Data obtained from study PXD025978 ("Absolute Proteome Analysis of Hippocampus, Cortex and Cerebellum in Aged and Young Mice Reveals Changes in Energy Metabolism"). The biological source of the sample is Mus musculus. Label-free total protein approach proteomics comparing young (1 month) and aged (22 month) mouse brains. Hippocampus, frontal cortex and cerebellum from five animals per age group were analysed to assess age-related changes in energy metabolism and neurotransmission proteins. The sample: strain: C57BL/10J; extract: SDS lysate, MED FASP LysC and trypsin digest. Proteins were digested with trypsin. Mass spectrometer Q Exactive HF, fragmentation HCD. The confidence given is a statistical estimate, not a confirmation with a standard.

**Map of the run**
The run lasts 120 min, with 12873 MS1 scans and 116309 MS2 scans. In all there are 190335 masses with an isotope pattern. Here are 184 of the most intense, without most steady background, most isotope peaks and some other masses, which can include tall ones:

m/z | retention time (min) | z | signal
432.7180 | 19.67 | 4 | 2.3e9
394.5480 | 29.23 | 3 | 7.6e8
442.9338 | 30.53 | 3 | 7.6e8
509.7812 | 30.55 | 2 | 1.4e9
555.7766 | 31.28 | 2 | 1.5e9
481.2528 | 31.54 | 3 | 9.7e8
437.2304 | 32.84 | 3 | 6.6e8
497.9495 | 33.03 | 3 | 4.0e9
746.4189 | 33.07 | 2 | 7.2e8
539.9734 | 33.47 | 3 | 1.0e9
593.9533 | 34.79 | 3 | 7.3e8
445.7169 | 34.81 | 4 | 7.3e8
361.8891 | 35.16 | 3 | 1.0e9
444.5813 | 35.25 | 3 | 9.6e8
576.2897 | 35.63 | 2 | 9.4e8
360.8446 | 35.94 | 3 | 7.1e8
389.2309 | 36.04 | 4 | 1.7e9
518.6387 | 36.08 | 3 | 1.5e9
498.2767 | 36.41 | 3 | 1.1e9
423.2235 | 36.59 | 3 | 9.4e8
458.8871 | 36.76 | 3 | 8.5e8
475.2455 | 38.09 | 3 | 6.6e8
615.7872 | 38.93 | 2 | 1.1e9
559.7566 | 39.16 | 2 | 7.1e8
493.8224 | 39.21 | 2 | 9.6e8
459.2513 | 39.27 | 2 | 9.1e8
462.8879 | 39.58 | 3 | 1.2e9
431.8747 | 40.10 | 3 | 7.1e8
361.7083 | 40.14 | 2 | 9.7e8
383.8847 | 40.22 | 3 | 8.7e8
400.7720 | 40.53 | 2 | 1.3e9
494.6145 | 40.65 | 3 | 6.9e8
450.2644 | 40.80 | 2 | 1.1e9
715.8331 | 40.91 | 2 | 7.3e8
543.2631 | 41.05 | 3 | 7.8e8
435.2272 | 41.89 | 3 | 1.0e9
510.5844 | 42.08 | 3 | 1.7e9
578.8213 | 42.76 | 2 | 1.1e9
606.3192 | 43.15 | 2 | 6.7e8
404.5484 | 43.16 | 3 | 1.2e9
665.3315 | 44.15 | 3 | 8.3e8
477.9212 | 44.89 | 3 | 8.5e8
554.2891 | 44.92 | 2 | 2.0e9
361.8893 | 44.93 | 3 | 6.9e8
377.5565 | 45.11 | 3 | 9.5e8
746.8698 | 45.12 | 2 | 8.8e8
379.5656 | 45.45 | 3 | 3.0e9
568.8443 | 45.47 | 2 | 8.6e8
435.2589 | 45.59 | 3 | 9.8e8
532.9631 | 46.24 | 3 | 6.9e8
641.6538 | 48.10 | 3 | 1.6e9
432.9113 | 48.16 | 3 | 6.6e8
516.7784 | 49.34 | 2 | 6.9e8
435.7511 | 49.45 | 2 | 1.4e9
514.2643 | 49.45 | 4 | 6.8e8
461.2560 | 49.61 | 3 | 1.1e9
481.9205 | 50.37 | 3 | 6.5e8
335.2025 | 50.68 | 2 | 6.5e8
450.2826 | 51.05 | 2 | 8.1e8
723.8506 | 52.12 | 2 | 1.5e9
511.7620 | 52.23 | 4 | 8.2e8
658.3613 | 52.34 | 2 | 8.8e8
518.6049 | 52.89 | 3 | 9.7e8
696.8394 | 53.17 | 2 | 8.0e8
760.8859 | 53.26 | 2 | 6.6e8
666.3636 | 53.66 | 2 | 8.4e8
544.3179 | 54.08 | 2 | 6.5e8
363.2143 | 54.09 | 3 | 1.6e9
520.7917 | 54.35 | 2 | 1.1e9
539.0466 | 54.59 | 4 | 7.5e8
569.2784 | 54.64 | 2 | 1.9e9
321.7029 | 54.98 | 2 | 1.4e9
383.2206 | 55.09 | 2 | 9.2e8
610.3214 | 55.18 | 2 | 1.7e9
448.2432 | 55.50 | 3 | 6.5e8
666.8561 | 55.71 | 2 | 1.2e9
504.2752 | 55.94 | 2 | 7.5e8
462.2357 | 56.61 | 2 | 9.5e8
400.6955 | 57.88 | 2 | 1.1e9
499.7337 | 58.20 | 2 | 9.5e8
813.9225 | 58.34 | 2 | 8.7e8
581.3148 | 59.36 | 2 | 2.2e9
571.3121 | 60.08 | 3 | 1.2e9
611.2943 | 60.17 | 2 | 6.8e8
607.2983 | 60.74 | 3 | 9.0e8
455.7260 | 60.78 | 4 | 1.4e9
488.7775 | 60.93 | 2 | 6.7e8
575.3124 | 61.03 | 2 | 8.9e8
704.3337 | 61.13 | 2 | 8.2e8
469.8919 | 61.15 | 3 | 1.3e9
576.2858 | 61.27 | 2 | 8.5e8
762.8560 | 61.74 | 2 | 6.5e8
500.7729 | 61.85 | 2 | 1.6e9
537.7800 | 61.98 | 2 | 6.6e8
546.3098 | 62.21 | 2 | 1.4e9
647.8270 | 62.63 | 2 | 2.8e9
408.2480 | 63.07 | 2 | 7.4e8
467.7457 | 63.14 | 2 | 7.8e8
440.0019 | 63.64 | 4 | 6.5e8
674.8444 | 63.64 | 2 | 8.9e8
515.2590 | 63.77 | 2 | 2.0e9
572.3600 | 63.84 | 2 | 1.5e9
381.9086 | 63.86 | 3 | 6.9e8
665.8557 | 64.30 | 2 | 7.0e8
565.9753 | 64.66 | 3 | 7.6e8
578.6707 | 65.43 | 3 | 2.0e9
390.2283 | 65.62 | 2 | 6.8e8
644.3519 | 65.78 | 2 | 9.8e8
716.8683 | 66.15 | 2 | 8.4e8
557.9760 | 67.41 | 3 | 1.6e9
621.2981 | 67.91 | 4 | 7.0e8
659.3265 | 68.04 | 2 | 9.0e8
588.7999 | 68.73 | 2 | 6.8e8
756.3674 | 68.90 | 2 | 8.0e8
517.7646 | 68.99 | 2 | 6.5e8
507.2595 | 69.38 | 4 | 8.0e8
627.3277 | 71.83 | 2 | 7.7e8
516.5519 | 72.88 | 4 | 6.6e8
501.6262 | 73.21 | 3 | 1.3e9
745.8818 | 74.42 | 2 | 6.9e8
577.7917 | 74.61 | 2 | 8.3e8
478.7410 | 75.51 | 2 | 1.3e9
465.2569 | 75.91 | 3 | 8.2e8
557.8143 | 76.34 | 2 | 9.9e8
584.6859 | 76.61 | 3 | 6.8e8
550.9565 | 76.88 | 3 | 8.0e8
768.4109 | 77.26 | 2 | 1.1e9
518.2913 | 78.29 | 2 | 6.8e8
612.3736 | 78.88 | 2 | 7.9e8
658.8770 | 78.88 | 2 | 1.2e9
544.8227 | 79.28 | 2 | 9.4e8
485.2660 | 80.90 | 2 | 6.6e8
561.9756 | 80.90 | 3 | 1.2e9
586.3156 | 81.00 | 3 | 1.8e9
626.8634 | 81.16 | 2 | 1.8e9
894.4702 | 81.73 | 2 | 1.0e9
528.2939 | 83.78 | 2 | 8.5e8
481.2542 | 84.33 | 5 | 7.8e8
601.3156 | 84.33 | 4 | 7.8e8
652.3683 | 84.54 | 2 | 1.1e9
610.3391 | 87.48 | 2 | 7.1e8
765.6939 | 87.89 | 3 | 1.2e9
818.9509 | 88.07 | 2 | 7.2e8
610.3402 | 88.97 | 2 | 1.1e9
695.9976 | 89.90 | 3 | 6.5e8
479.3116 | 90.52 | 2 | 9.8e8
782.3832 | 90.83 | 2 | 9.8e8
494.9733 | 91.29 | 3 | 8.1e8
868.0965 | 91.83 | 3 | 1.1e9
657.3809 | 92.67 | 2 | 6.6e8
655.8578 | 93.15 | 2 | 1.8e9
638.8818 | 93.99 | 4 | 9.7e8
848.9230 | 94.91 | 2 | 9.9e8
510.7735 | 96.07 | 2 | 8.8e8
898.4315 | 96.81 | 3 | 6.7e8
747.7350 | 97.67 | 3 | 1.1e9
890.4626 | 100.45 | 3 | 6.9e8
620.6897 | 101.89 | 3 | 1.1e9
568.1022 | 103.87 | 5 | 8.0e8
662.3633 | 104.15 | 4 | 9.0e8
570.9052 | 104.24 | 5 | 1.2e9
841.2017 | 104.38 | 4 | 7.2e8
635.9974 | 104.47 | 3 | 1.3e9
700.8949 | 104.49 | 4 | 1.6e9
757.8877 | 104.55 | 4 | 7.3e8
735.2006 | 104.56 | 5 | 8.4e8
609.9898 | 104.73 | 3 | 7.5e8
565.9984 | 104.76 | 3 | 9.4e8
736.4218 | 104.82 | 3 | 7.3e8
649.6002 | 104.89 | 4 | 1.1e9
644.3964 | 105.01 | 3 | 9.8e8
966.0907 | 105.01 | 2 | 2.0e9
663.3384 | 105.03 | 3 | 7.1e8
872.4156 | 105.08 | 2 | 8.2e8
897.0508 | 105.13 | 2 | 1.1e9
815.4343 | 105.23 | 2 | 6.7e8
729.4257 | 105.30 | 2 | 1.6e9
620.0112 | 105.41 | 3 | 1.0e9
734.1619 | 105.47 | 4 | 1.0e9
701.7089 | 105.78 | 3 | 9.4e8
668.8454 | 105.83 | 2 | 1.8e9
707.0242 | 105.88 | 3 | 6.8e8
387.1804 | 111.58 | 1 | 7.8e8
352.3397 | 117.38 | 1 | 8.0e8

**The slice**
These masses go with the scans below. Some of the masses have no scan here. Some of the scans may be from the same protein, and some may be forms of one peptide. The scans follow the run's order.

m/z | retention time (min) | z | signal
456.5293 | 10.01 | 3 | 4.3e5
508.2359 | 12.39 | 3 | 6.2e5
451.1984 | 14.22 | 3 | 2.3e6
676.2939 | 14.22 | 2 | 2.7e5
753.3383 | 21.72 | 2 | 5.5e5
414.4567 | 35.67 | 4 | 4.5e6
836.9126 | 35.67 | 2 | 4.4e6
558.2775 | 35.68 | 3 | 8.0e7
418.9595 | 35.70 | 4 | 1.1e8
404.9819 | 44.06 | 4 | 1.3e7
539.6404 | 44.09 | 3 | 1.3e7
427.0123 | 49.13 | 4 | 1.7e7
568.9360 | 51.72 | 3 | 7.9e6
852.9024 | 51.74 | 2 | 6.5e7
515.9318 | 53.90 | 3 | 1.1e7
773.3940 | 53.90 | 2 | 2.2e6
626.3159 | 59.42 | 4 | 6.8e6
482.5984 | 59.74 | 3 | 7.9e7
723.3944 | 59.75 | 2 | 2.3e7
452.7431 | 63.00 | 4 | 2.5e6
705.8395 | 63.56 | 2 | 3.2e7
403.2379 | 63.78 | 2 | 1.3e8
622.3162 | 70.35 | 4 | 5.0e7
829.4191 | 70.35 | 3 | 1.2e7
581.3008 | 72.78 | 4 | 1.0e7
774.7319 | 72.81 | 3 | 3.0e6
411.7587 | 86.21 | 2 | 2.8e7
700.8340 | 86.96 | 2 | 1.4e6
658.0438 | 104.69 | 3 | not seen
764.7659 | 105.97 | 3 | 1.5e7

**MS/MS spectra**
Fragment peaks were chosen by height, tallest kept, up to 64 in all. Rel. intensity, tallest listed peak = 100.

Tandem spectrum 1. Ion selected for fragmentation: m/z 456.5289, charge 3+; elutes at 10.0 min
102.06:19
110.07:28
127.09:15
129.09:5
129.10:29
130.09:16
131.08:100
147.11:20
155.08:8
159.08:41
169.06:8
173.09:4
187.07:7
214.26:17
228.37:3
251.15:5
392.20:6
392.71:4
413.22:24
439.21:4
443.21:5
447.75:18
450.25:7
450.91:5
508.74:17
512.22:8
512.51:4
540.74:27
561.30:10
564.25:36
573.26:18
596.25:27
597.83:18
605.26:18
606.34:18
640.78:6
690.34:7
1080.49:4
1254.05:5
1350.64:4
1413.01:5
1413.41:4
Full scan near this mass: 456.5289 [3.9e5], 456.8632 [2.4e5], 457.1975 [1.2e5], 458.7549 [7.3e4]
Plausible peptides: {"SAEGGEM[Oxidation]EEREK": "99%"}
Fragment ions: a2 131.08 | b2 159.08 | y1-H2O 129.10 | y10-H2O++ 596.25 | y9++ 540.74 | y1 147.11 | imm. E 102.06 | y10-CH4SO++ 573.26 | y10++ 605.26 | y9-CH4SO++ 508.74 | y1-NH3 130.09 | y4 561.30 | internal EG-H2O 169.06 | y8++ 512.22 | y5 690.34 | internal EG 187.07 | y11++ 640.78

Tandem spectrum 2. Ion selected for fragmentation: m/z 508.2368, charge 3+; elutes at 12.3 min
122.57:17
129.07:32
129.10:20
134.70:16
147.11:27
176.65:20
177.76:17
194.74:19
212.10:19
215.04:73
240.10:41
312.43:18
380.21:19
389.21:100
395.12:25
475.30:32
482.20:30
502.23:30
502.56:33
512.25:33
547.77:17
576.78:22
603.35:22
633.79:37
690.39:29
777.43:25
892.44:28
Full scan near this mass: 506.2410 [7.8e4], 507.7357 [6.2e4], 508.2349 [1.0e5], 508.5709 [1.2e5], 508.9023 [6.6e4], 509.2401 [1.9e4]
Plausible peptides: {"QQDGAMDSSQTRAK": "99%"}
Fragment ions: y7++ 389.21 | b2-NH3 240.10 | y12++ 633.79 | precursor-NH3+++ 502.56 | y9++ 512.25 | internal GA 129.07 | y4 475.30 | precursor-H2O+++ 502.23 | b5-H2O 482.20 | y6 690.39 | y8 892.44 | y1 147.11 | y7 777.43 | y5 603.35 | y1-H2O 129.10 | y7-H2O++ 380.21 | y10++ 547.77

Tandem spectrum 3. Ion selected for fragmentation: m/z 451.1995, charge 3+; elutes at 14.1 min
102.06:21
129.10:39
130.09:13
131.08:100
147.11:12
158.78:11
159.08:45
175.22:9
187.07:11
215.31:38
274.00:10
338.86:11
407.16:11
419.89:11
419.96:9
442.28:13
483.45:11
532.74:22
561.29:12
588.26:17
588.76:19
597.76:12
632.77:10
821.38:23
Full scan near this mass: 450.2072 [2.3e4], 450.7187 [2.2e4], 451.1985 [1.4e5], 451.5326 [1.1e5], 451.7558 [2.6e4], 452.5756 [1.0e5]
Relative to scan 1, the neutral mass is about 15.99 Da lighter. Shared peaks include scan 1's b2, y1 and y4. Moved by the same mass, divided by the ion's charge: scan 1's y9++ to 532.74.
Plausible peptides: {"SAEGGEMEEREK": "99%"}
Fragment ions: a2 131.08 | b2 159.08 | y1-H2O 129.10 | y6 821.38 | y9++ 532.74 | imm. E 102.06 | y10-H2O++ isotope 588.76 | y10-H2O++ 588.26 | y1-NH3 130.09 | y4 561.29 | y1 147.11 | internal EG 187.07 | y11++ 632.77

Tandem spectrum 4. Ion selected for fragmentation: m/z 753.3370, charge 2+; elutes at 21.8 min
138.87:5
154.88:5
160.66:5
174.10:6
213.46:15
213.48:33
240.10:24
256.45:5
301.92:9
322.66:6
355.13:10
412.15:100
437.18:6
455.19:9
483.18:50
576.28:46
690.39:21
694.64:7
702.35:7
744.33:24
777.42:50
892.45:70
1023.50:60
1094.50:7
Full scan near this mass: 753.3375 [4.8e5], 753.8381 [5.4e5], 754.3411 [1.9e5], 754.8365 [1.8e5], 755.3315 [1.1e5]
Against scan 2, the neutral mass is about 17.03 Da lighter. Recurring here: that scan's y6, y7 and y8.
Plausible peptides: {"[Gln->pyro-Glu]-QQDGAMDSSQTRAK": "99%"}
Fragment ions: b4 412.15 | y8 892.45 | y9 1023.50 | y7 777.42 | b5 483.18 | y11++ 576.28 | b2 240.10 | precursor-H2O++ 744.33 | y6 690.39 | b3 355.13

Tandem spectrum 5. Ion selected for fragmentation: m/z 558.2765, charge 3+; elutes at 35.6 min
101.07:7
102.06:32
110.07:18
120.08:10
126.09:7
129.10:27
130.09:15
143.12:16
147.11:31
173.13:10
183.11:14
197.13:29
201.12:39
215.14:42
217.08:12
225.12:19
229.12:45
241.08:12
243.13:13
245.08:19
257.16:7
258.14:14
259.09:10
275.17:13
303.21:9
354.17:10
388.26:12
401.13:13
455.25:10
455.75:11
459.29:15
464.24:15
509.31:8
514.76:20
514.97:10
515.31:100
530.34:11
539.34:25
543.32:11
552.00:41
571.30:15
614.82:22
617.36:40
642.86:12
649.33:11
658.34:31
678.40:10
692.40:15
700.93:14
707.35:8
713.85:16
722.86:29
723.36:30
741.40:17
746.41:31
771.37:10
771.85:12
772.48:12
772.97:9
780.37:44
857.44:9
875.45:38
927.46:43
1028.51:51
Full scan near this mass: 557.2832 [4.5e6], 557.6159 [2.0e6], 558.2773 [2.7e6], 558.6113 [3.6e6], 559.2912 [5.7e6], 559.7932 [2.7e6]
Plausible peptides: {"IDESSLTGESDHVRK": "99%"}
Fragment ions: y9 1028.51 | b2 229.12 | y14++ 780.37 | y8 927.46 | a2 201.12 | imm. E 102.06 | y1 147.11 | y12++ 658.34 | y13++ isotope 723.36 | y13++ 722.86 | y1-H2O 129.10 | y4 539.34 | y11++ 614.82 | y9++ 514.76 | imm. H 110.07 | y6 741.40 | y13-H2O++ 713.85 | y8++ 464.24 | y1-NH3 130.09 | y10++ 571.30 | y14-NH3++ 771.85 | y12-H2O++ 649.33 | y14-H2O++ 771.37 | y2 303.21

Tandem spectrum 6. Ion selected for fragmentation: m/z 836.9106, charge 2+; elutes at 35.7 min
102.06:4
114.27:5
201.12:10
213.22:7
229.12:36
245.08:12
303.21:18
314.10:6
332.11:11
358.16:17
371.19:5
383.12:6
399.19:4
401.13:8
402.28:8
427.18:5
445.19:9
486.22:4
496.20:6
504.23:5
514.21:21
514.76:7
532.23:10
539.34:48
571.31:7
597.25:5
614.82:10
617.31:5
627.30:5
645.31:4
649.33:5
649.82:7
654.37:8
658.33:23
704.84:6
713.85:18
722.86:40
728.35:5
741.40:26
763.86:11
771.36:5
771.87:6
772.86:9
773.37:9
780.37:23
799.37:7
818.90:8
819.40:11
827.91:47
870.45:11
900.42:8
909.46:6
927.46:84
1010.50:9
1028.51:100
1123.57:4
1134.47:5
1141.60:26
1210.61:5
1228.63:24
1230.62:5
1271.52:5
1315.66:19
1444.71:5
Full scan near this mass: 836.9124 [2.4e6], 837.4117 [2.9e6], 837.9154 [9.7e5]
Same neutral mass as scan 5, at another charge and at about the same time. Shared peaks include that scan's y8, y9, y9++, y10++, y11++, y12++, y13++ and y14++.
Plausible peptides: {"IDESSLTGESDHVRK": "99%"}
Fragment ions: y9 1028.51 | y8 927.46 | y4 539.34 | precursor-H2O++ 827.91 | y13++ 722.86 | b2 229.12 | y10 1141.60 | y6 741.40 | y11 1228.63 | y12++ 658.33 | y14++ 780.37 | b5-H2O 514.21 | y12 1315.66 | y2 303.21 | y13-H2O++ 713.85 | b3 358.16 | internal DE 245.08 | y7 870.45 | internal DES 332.11 | b14++ 763.86 | a2 201.12 | b5 532.23 | y11++ 614.82 | b4 445.19 | y9-H2O 1010.50 | y5 654.37 | y3 402.28 | y9++ 514.76 | y12-NH3++ 649.82 | y10++ 571.31 | y14-H2O++ isotope 771.87 | internal DES-H2O 314.10 | y8-H2O 909.46 | y11-H2O 1210.61 | y12-H2O++ 649.33 | y13 1444.71 | a6 617.31 | b7-H2O 728.35 | a5 504.23 | y14-H2O++ 771.36 | b11 1134.47 | b4-H2O 427.18 | b6-H2O 627.30 | b6 645.31 | imm. E 102.06

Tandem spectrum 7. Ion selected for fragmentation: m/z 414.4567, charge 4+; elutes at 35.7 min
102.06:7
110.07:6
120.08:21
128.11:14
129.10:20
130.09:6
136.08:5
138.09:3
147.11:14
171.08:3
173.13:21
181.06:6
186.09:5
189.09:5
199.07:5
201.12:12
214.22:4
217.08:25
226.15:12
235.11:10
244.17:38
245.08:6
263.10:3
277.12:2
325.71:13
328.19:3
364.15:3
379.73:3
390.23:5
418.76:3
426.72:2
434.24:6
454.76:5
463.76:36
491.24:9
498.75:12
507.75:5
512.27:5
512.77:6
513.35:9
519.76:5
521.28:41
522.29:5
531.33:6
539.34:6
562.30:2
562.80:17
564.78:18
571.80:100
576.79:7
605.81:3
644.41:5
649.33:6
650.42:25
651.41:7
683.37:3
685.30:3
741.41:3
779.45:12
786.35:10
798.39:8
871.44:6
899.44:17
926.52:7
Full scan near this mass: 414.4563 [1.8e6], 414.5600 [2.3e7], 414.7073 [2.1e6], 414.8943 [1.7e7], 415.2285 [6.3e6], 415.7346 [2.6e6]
Plausible peptides: {"IDESSLTGESD[Dehydrated]HVRK": "15%", "IDESSLTGE[Dehydrated]SDHVRK": "10%", "IDESSLTGES[Dehydrated]DHVRK": "5%", "something else": "70%"}
The site of the modification is ambiguous.
Fragment ions, taking the likeliest candidate: y1-H2O 129.10 | y1 147.11 | a2 201.12 | imm. E 102.06 | y4 539.34 | y1-NH3 130.09 | imm. H 110.07 | y12++ 649.33 | y11++ 605.81 | y10++ 562.30 | y7++ 426.72

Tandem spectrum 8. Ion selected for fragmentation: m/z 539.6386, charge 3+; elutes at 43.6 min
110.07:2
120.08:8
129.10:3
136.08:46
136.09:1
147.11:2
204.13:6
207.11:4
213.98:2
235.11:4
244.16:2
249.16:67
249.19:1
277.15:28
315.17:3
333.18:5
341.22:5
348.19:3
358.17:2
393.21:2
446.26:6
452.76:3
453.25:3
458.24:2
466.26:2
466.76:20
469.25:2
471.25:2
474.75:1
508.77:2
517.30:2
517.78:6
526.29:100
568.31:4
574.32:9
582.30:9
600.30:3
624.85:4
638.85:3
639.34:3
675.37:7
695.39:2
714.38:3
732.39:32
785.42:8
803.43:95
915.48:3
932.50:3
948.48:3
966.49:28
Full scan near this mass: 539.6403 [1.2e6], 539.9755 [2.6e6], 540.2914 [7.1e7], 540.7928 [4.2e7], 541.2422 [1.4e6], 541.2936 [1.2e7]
Plausible peptides: no peptide assigned
Part of the spectrum fits: IYAGTGALEGK (2+), giving y1 147.11 | y2 204.13 | b2 277.15 | y3 333.18 | b3 348.19 | y4 446.26 | y5 517.30 | y6 574.32 | y7 675.37 | y8 732.39 | y9 803.43 | y10 966.49

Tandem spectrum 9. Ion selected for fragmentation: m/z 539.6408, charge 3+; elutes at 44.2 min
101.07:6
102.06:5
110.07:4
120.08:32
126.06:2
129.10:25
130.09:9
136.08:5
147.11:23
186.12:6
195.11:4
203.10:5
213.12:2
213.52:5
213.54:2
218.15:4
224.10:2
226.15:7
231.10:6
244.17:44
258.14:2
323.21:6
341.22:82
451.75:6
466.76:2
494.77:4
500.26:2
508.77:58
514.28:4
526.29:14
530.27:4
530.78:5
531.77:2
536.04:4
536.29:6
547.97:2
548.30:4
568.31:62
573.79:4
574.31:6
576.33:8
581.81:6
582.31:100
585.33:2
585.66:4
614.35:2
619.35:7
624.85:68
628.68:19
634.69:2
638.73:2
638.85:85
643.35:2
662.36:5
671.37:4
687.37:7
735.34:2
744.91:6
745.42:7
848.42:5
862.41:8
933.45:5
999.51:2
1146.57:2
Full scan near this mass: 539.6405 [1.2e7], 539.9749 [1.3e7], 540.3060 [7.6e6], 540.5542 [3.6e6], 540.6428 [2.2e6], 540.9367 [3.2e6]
Plausible peptides: {"RRQIYGQNFIPPK": "99%"}
Fragment ions: b9++ 582.31 | b10++ 638.85 | y3 341.22 | b8++ 508.77 | y2 244.17 | imm. F 120.08 | y1-H2O 129.10 | y1 147.11 | y1-NH3 130.09 | y2-H2O 226.15 | b11++ 687.37 | y3-H2O 323.21 | b7++ 451.75 | imm. Q 101.07 | imm. Y 136.08 | internal PP 195.11 | b9-NH3++ 573.79 | b8-NH3 999.51 | b8-NH3++ 500.26 | b9-NH3 1146.57

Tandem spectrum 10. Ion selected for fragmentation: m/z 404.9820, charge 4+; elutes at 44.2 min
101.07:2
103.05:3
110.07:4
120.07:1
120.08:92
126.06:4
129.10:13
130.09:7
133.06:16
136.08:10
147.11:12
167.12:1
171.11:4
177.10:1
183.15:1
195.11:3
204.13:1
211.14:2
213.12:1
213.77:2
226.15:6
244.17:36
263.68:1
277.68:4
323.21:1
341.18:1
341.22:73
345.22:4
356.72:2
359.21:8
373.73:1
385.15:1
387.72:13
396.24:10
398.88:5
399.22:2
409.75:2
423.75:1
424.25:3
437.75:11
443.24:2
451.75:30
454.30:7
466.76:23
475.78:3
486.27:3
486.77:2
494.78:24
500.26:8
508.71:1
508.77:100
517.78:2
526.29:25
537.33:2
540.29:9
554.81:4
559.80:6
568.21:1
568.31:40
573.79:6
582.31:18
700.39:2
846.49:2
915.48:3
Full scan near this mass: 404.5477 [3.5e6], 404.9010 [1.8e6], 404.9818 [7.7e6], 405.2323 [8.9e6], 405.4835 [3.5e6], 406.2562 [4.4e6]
Same neutral mass as scan 9, in a different charge state and at about the same time. Recurring here: scan 9's b7++, b8++, b9++, y1, y2 and y3.
Plausible peptides: {"RRQIYGQNFIPPK": "99%"}
Fragment ions: b8++ 508.77 | imm. F 120.08 | y3 341.22 | y2 244.17 | b7++ 451.75 | b9++ 582.31 | b6++ 387.72 | y1-H2O 129.10 | y1 147.11 | imm. Y 136.08 | b8-NH3++ 500.26 | b5++ 359.21 | y4 454.30 | y1-NH3 130.09 | b9-NH3++ 573.79 | y2-H2O 226.15 | b4++ 277.68 | y3++ 171.11 | internal PP 195.11 | internal IP 211.14 | b7-NH3++ 443.24 | b4-NH3 537.33 | b5-NH3 700.39 | imm. Q 101.07 | y3-H2O 323.21 | internal IP-CO 183.15 | internal PP-CO 167.12

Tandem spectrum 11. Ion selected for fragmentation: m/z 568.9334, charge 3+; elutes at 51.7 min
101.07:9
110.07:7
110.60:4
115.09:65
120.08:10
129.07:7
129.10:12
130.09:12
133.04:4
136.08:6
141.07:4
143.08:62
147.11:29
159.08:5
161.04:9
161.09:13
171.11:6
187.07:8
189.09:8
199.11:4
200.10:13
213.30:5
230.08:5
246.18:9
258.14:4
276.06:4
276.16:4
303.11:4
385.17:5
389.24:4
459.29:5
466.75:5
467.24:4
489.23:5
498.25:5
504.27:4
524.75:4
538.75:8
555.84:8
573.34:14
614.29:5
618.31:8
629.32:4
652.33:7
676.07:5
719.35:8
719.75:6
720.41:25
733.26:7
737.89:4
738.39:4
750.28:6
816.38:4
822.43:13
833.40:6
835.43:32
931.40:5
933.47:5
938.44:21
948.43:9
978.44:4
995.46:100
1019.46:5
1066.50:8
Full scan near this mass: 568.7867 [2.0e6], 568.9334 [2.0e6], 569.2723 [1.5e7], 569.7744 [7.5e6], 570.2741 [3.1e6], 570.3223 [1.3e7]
Plausible peptides: {"TSPTEGLADNTNDLEK": "90%"}
Fragment ions: y1 147.11 | a2 161.09 | y1-NH3 130.09 | y1-H2O 129.10 | y8 948.43 | y6 719.35 | b2 189.09 | y5 618.31 | y7 833.40 | y9 1019.46 | y8-NH3 931.40 | a3 258.14 | y4 504.27 | y2 276.16 | y7-NH3 816.38 | y3 389.24

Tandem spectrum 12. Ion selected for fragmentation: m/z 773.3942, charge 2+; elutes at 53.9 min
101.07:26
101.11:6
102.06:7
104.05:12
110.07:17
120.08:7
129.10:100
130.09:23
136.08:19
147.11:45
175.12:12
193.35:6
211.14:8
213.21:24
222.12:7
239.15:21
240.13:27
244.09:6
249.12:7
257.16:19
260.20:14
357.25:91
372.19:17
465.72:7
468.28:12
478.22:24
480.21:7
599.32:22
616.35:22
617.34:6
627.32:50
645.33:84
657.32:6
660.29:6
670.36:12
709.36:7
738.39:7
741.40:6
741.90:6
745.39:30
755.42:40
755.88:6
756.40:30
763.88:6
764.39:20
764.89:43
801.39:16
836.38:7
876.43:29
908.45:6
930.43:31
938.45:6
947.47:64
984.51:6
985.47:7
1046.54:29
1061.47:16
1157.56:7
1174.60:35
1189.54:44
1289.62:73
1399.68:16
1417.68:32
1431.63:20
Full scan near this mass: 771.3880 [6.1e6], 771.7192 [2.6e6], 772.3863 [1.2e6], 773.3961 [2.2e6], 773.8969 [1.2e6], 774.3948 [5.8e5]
Plausible peptides: {"KQDGAVAMEMQPLK": "99%"}
Fragment ions: y1-H2O 129.10 | y3 357.25 | y12 1289.62 | y8 947.47 | y1 147.11 | b11 1189.54 | precursor-NH3++ 764.89 | y11 1174.60 | y13 1417.68 | b9 930.43 | y6 745.39 | y9 1046.54 | y7 876.43 | b2-NH3 240.13 | imm. Q 101.07 | y1-NH3 130.09 | y5 616.35 | b6 599.32 | b2-H2O 239.15 | precursor-H2O++ 764.39 | b2 257.16 | b3 372.19 | b13 1399.68 | b8 801.39 | b10 1061.47 | y2 260.20 | y4-NH3 468.28 | b7 670.36 | imm. M 104.05 | internal PL 211.14 | b9++ 465.72 | imm. E 102.06 | y11-NH3 1157.56 | a1 101.11 | internal QD 244.09

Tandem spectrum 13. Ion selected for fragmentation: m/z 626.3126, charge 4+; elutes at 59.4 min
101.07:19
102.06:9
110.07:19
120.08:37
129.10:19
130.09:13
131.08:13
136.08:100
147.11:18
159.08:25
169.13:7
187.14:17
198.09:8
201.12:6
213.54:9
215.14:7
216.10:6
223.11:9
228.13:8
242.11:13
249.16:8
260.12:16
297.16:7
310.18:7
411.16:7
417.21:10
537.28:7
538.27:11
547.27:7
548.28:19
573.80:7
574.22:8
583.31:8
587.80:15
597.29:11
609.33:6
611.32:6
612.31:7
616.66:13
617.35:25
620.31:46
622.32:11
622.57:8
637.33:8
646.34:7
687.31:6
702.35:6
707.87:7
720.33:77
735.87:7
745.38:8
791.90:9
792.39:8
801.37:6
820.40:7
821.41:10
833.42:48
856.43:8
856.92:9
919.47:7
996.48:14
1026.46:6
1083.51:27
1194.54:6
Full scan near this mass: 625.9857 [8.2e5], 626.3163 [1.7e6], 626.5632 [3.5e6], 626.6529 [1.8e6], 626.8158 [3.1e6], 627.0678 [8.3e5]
Plausible peptides: {"TGTLTTNRM[Oxidation]TVVQSYLGDTHYK": "99%"}
Fragment ions: imm. Y 136.08 | y6 720.33 | y7 833.42 | y9 1083.51 | b2 159.08 | imm. H 110.07 | imm. Q 101.07 | y1-H2O 129.10 | y4 548.28 | y1 147.11 | internal TL-CO 187.14 | b3 260.12 | b11-H2O++ 587.80 | y8 996.48 | b3-H2O 242.11 | a2 131.08 | y1-NH3 130.09 | b10-H2O++ 538.27 | y7++ 417.21 | internal VQ 228.13 | b12-H2O++ 637.33 | internal TN-H2O 198.09 | b12++ 646.34 | y2 310.18 | y14-H2O++ 820.40 | internal TL 215.14 | internal GDTH 411.16 | b10++ 547.27 | y10-NH3 1194.54 | internal TV 201.12 | internal TN 216.10

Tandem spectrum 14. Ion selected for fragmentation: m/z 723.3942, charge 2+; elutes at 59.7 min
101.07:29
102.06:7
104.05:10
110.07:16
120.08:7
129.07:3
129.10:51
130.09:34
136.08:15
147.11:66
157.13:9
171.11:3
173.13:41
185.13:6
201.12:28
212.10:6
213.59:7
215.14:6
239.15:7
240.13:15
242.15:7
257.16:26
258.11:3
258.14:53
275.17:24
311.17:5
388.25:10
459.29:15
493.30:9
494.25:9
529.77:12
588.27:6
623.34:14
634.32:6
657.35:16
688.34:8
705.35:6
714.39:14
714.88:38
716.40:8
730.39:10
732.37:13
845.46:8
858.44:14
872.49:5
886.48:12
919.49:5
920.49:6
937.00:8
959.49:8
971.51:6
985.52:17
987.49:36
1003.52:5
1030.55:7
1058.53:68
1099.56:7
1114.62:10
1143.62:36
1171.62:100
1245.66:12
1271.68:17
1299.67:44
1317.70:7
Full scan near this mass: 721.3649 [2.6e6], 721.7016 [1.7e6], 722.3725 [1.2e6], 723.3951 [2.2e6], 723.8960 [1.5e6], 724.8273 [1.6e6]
Plausible peptides: {"SLMELRGAEALQK": "99%"}
Fragment ions: b11 1171.62 | b10 1058.53 | y1 147.11 | y2-NH3 258.14 | y1-H2O 129.10 | b12 1299.67 | a2 173.13 | precursor-NH3++ 714.88 | b9 987.49 | a11 1143.62 | y1-NH3 130.09 | imm. Q 101.07 | b2 201.12 | y2-H2O 257.16 | y2 275.17 | a12 1271.68 | y4 459.29 | precursor-H2O++ 714.39 | b8 858.44 | y11++ 623.34 | b10++ 529.77 | y11 1245.66 | b6 730.39 | y3 388.25 | y10 1114.62 | imm. M 104.05 | internal AL-CO 157.13 | y9++ 493.30 | b9++ 494.25 | y7 716.40 | a9 959.49 | imm. E 102.06 | internal LQ 242.15 | internal AL 185.13 | y8 872.49 | internal GA 129.07

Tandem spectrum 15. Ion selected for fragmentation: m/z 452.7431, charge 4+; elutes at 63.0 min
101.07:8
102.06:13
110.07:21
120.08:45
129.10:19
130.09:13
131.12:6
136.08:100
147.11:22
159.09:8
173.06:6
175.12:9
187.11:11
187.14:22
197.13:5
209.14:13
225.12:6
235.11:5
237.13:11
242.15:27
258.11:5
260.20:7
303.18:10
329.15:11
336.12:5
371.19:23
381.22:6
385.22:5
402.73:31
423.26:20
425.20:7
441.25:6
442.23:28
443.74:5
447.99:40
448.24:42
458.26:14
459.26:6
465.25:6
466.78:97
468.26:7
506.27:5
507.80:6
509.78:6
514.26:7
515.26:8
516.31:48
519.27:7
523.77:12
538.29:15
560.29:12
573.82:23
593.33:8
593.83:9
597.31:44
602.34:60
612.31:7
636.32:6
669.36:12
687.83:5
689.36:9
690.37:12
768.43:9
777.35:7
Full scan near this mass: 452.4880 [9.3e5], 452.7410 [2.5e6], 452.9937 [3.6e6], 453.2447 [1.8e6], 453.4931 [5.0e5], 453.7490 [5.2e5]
Plausible peptides: {"IQEAYGDVSGLCRRLK": "99%"}
Fragment ions: imm. Y 136.08 | y8++ 466.78 | y11++ 602.34 | y9++ 516.31 | precursor-H2O++++ 448.24 | b4 442.23 | b2 242.15 | b3 371.19 | y10++ 573.82 | y1 147.11 | y7++ 423.26 | y1-H2O 129.10 | y8-NH3++ 458.26 | imm. E 102.06 | y1-NH3 130.09 | internal VS 187.11 | internal QEA 329.15 | y11-NH3++ 593.83 | imm. Q 101.07 | y11-H2O++ 593.33 | y2 260.20 | b7 777.35 | b4-NH3 425.20 | internal GD 173.06 | y9-NH3++ 507.80 | b2-NH3 225.12 | internal YGD 336.12 | b13-H2O++ 687.83 | internal AY 235.11 | internal QE 258.11
Likely also present: HVIDFFK (2+), giving b2 237.13 | y3 441.25 | b4 465.25 | b5 612.31 | y5 669.36 | y6 768.43

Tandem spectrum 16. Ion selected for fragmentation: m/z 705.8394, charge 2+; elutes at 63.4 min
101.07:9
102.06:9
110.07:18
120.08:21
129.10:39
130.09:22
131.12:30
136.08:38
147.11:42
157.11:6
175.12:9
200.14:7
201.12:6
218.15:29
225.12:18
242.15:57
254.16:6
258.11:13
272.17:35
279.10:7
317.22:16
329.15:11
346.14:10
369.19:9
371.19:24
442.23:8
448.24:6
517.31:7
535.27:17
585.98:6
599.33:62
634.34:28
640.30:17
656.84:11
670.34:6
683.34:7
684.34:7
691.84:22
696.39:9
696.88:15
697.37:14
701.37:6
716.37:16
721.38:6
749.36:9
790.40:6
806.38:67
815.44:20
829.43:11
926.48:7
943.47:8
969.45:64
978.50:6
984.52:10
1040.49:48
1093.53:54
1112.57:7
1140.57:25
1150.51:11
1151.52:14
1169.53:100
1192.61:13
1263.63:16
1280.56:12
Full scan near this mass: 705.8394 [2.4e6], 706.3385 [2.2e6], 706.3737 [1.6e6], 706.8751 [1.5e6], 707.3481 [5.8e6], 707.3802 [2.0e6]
Against scan 15, this peptide measures about 397.28 Da lighter. Shared peaks include scan 15's b2, b3 and b4.
Plausible peptides: {"IQEAYGDVSGLCR": "99%"}
Fragment ions: y11 1169.53 | y8 806.38 | y9 969.45 | b2 242.15 | y10 1040.49 | imm. Y 136.08 | y6 634.34 | b3 371.19 | b2-NH3 225.12 | y5 535.27 | y12-H2O++ 640.30 | y11-H2O 1151.52 | internal QE 258.11 | y12-NH3 1280.56 | internal QEA 329.15 | imm. E 102.06 | y7 749.36 | imm. Q 101.07 | y1 175.12 | b4 442.23 | y1-H2O 157.11 | y4 448.24
Likely also present: RPDIAYVYDVAK (2+), giving y1 147.11 | y2 218.15 | b2 254.16 | y3 317.22 | b3 369.19 | b6 716.37 | b7 815.44 | b8 978.50 | b9 1093.53 | b10 1192.61

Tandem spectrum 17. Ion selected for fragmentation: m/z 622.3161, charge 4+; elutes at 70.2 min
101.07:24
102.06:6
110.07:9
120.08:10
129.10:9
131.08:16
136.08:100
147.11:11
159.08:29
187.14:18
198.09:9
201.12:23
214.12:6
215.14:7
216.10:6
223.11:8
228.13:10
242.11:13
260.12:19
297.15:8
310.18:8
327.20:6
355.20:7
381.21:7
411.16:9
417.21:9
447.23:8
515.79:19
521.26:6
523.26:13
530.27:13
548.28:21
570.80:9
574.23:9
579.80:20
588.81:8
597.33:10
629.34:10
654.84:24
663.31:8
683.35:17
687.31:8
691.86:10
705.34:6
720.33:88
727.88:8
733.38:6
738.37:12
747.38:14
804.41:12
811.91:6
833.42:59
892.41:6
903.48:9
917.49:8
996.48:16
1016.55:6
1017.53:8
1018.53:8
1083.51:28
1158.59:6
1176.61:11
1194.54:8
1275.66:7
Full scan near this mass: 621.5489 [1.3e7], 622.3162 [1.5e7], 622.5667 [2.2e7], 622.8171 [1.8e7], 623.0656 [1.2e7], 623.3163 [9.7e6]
Relative to scan 13, the neutral mass is about 15.99 Da lighter. Recurring here: scan 13's y1, y2, y4, y6, y7, y7++, y8 and y9.
Plausible peptides: {"TGTLTTNRMTVVQSYLGDTHYK": "99%"}
Fragment ions: imm. Y 136.08 | y6 720.33 | y7 833.42 | b2 159.08 | y9 1083.51 | imm. Q 101.07 | internal TV 201.12 | y4 548.28 | b11-H2O++ 579.80 | b3 260.12 | internal TL-CO 187.14 | a2 131.08 | y8 996.48 | b3-H2O 242.11 | y4-H2O 530.27 | y1 147.11 | b11 1176.61 | internal VQ 228.13 | b12-H2O++ 629.34 | y7++ 417.21 | imm. H 110.07 | internal TN-H2O 198.09 | y1-H2O 129.10 | internal GDTH 411.16 | b11++ 588.81 | y10-NH3 1194.54 | y2 310.18 | y3 447.23 | y5 663.31 | internal TL 215.14 | b4-H2O 355.20 | internal TN 216.10 | b11-H2O 1158.59 | internal VVQ 327.20

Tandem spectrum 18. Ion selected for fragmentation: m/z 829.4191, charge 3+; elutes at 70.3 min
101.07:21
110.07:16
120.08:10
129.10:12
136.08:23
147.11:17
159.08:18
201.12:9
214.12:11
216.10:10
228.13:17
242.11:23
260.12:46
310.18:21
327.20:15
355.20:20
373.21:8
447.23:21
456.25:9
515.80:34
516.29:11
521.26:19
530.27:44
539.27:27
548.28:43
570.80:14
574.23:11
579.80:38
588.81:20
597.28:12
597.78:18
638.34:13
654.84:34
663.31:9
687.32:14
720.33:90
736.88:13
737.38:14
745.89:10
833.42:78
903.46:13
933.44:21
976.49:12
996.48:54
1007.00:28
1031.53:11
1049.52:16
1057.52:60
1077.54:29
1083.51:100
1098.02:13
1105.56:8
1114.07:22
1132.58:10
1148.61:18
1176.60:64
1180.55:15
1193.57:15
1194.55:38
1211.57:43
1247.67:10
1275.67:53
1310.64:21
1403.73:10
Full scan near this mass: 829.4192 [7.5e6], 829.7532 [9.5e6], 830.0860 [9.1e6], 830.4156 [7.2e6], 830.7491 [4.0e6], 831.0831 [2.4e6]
Same neutral mass as scan 17, at another charge and at about the same time. Shared peaks include that scan's y2, y3, y4, y5, y6, y7, y8 and y9.
Plausible peptides: {"TGTLTTNRMTVVQSYLGDTHYK": "99%"}
Fragment ions: y9 1083.51 | y6 720.33 | y7 833.42 | b11 1176.60 | y18++ 1057.52 | y8 996.48 | b12 1275.67 | b3 260.12 | y4-H2O 530.27 | y4 548.28 | y10 1211.57 | b11-H2O++ 579.80 | y10-NH3 1194.55 | b10 1077.54 | y17++ 1007.00 | b10++ 539.27 | b3-H2O 242.11 | imm. Y 136.08 | y19++ 1114.07 | imm. Q 101.07 | y3 447.23 | y2 310.18 | y11 1310.64 | b11++ 588.81 | b4-H2O 355.20 | y10-NH3++ 597.78 | a11 1148.61 | b2 159.08 | y1 147.11 | internal VQ 228.13 | imm. H 110.07 | internal VVQ 327.20 | y10-H2O 1193.57 | b14-H2O++ isotope 737.38 | b12++ 638.34 | b14-H2O++ 736.88 | b17-H2O++ 903.46 | y1-H2O 129.10 | b9 976.49 | y10-H2O++ 597.28 | b14++ 745.89 | internal TN 216.10 | b13 1403.73 | b5-H2O 456.25 | y5 663.31 | internal TV 201.12 | b4 373.21

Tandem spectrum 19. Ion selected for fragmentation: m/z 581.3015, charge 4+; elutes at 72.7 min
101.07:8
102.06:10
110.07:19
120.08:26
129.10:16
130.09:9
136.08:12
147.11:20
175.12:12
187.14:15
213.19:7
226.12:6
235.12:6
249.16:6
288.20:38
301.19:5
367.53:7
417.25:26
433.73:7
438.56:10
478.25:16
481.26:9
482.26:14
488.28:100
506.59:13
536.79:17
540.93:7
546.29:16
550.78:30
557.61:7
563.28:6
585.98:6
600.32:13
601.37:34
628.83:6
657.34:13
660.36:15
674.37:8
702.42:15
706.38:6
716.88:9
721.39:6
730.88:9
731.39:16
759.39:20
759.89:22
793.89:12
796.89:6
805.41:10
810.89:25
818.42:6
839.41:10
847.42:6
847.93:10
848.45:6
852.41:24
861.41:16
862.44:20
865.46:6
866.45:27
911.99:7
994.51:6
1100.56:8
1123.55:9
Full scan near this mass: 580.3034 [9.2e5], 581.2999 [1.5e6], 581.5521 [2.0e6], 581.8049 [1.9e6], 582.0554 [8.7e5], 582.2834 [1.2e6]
Plausible peptides: {"PQQQREVPHVGGFGCTLAELR": "99%"}
Fragment ions: y4 488.28 | y2 288.20 | y5 601.37 | b9++ 550.78 | b7 866.45 | y3 417.25 | imm. F 120.08 | b15++ 810.89 | b16-H2O++ 852.41 | b14++ isotope 759.89 | b14++ 759.39 | y8 862.44 | imm. H 110.07 | b16++ 861.41 | y6 702.42 | b8++ 482.26 | b14+++ 506.59 | b12++ 657.34 | b10++ 600.32 | y1 175.12 | imm. E 102.06 | b12+++ 438.56 | b13++ 730.88 | y11 1123.55 | b9 1100.56 | imm. Q 101.07 | b7++ 433.73 | b9+++ 367.53 | b15+++ 540.93 | b11++ 628.83 | b2 226.12 | b7-H2O 848.45 | internal PH 235.12 | y5++ 301.19

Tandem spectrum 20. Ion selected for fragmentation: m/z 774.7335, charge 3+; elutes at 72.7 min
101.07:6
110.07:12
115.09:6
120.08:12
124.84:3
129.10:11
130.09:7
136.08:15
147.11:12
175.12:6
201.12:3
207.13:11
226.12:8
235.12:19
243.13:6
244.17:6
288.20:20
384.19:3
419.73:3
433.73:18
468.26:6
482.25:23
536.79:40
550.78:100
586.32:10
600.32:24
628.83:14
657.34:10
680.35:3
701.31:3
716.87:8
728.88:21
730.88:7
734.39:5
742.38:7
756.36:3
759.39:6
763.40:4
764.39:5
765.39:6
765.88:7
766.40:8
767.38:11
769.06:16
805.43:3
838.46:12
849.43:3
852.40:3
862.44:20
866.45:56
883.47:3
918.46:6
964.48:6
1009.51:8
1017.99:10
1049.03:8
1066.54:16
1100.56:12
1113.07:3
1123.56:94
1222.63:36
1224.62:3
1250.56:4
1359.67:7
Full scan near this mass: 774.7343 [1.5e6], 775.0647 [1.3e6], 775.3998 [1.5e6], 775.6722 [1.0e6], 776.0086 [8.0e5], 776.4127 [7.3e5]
The same neutral mass as scan 19, at another charge and at about the same time. Recurring here: that scan's b11++, b12++, b13++, b14++, y1, y2, y8 and y11.
Plausible peptides: {"PQQQREVPHVGGFGCTLAELR": "99%"}
Fragment ions: b9++ 550.78 | y11 1123.56 | b7 866.45 | y12 1222.63 | b10++ 600.32 | b8++ 482.25 | y14++ 728.88 | y2 288.20 | y8 862.44 | internal PH 235.12 | b7++ 433.73 | precursor-NH3+++ 769.06 | y10 1066.54 | b11++ 628.83 | imm. H 110.07 | imm. F 120.08 | b9 1100.56 | internal PH-CO 207.13 | b6 767.38 | b19++ 1017.99 | b12++ 657.34 | b2 226.12 | y19++ 1049.03 | y9 1009.51 | y13 1359.67 | b13++ 730.88 | y20+++ 742.38 | y1 175.12 | b14++ 759.39 | internal EL 243.13 | imm. Q 101.07 | b6++ 384.19 | y20++ 1113.07 | y7 805.43 | y13++ 680.35 | b16-H2O++ 852.40 | b7-NH3 849.43

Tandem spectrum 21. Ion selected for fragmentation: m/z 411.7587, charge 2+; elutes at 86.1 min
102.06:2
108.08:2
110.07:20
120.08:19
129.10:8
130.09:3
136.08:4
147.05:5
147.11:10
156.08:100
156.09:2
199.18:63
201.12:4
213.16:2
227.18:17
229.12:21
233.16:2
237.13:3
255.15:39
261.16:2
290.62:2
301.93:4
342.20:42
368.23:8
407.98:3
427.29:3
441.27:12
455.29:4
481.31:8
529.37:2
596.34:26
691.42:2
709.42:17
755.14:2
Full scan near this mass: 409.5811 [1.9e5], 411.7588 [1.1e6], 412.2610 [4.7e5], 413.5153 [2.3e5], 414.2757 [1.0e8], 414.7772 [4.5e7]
Plausible peptides: {"ILDLLVH": "98%"}
Fragment ions: y1 156.08 | a2 199.18 | b3 342.20 | y2 255.15 | y5 596.34 | internal LD 229.12 | imm. H 110.07 | b2 227.18 | y6 709.42 | internal DLLV 441.27 | y3 368.23 | y4 481.31 | b4 455.29 | internal LD-CO 201.12 | a4 427.29 | y2-H2O 237.13 | internal LV 213.16

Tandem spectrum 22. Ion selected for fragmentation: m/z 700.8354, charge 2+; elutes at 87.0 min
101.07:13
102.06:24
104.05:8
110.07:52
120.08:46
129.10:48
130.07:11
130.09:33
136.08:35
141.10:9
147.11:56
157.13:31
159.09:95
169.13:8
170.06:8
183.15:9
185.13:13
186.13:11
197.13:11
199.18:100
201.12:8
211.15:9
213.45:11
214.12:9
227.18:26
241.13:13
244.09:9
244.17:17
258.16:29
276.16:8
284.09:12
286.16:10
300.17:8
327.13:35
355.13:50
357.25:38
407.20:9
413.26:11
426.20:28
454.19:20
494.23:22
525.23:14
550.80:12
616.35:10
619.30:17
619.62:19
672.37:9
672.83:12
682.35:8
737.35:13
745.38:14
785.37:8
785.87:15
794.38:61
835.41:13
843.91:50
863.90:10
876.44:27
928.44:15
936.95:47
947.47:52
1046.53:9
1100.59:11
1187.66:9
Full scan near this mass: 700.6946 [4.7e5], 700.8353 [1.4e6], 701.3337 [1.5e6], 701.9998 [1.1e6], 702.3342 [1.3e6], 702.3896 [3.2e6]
Compared with scan 12, the neutral mass is about 145.12 Da lighter. Recurring here: that scan's y1, y3, y5, y7, y8 and y9. Shifted by that mass: scan 12's b6 to 454.19 (b5 here), b7 to 525.23 (b6 here).
Plausible peptides: {"[Gln->pyro-Glu]-QDGAVAMEMQPLK": "99%"}
Fragment ions: y1 147.11 | y8 947.47 | b4 355.13 | y1-H2O 129.10 | y3 357.25 | a4 327.13 | y1-NH3 130.09 | a5 426.20 | y7 876.44 | imm. E 102.06 | b5 454.19 | b6 525.23 | imm. Q 101.07 | b3 284.09 | y5 616.35 | internal DGA 244.09 | y9 1046.53 | imm. M 104.05

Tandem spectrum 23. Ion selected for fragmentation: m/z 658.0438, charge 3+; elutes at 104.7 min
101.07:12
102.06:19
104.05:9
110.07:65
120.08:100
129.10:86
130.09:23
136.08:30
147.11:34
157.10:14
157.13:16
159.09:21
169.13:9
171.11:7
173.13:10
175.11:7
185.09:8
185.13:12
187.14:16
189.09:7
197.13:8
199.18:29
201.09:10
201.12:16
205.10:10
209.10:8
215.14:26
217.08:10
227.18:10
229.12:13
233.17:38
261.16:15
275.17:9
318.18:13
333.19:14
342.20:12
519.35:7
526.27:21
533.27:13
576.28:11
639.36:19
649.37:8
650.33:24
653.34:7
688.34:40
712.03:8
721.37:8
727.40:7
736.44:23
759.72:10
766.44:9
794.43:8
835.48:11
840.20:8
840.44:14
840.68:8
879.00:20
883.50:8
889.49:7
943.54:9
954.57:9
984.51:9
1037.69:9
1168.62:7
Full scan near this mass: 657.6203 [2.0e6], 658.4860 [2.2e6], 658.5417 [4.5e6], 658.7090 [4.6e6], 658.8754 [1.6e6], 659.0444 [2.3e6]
Plausible peptides: {"ILDLLVHAISINSAYTTK": "90%"}
Fragment ions: y1-H2O 129.10 | imm. H 110.07 | y1 147.11 | imm. Y 136.08 | a2 199.18 | y1-NH3 130.09 | b3 342.20 | b2 227.18 | y9 984.51 | y11 1168.62 | y12++ 653.34 | y3++ 175.11

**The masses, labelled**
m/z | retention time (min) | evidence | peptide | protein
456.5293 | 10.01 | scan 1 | SAEGGEM[Oxidation]EEREK | Atp2b3
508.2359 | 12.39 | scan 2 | QQDGAMDSSQTRAK | Atp2b3
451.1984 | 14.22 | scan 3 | SAEGGEMEEREK | Atp2b3
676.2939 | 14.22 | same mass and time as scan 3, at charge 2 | SAEGGEMEEREK | Atp2b3
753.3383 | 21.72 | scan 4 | [Gln->pyro-Glu]-QQDGAMDSSQTRAK | Atp2b3
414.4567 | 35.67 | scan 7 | IDESSLTGESD[Dehydrated]HVRK (only a guess) | Atp2b3, if the peptide is right
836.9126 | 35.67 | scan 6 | IDESSLTGESDHVRK | Atp2b3
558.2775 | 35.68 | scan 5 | IDESSLTGESDHVRK | Atp2b3
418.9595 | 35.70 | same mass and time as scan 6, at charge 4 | IDESSLTGESDHVRK | Atp2b3
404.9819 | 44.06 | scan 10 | RRQIYGQNFIPPK | Atp2b3
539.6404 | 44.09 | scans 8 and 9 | RRQIYGQNFIPPK | Atp2b3
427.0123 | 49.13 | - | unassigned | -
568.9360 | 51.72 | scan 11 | TSPTEGLADNTNDLEK | Atp2b3
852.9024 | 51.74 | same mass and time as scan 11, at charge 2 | TSPTEGLADNTNDLEK | Atp2b3
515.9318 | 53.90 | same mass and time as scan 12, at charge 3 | KQDGAVAMEMQPLK | Atp2b3
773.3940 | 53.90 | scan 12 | KQDGAVAMEMQPLK | Atp2b3
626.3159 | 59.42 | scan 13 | TGTLTTNRM[Oxidation]TVVQSYLGDTHYK | Atp2b3
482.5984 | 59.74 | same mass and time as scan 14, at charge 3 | SLMELRGAEALQK | Atp2b3
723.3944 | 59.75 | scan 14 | SLMELRGAEALQK | Atp2b3
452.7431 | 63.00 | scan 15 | IQEAYGDVSGLCRRLK | Atp2b3
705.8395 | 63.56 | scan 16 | IQEAYGDVSGLCR | Atp2b3
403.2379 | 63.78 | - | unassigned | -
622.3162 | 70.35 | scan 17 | TGTLTTNRMTVVQSYLGDTHYK | Atp2b3
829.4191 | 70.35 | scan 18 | TGTLTTNRMTVVQSYLGDTHYK | Atp2b3
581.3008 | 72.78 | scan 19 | PQQQREVPHVGGFGCTLAELR | Atp2b3
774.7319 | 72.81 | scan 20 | PQQQREVPHVGGFGCTLAELR | Atp2b3
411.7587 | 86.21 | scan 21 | ILDLLVH | Atp2b3
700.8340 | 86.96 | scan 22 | [Gln->pyro-Glu]-QDGAVAMEMQPLK | Atp2b3
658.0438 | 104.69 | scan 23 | ILDLLVHAISINSAYTTK | Atp2b3
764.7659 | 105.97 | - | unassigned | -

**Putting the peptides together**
- Scans 1, 2, 3, 4, 5, 6, 9, 10, 11, 12, 13, 14, 15, 16, 17, 18, 19, 20, 21, 22 and 23: 14 peptides of Calcium-transporting ATPase (Atp2b3, Q0VF55). These scans cover residues 15-93, 239-253, 308-347, 475-496 and 508-525 of its 1220 residues. Scan 7 may belong here too.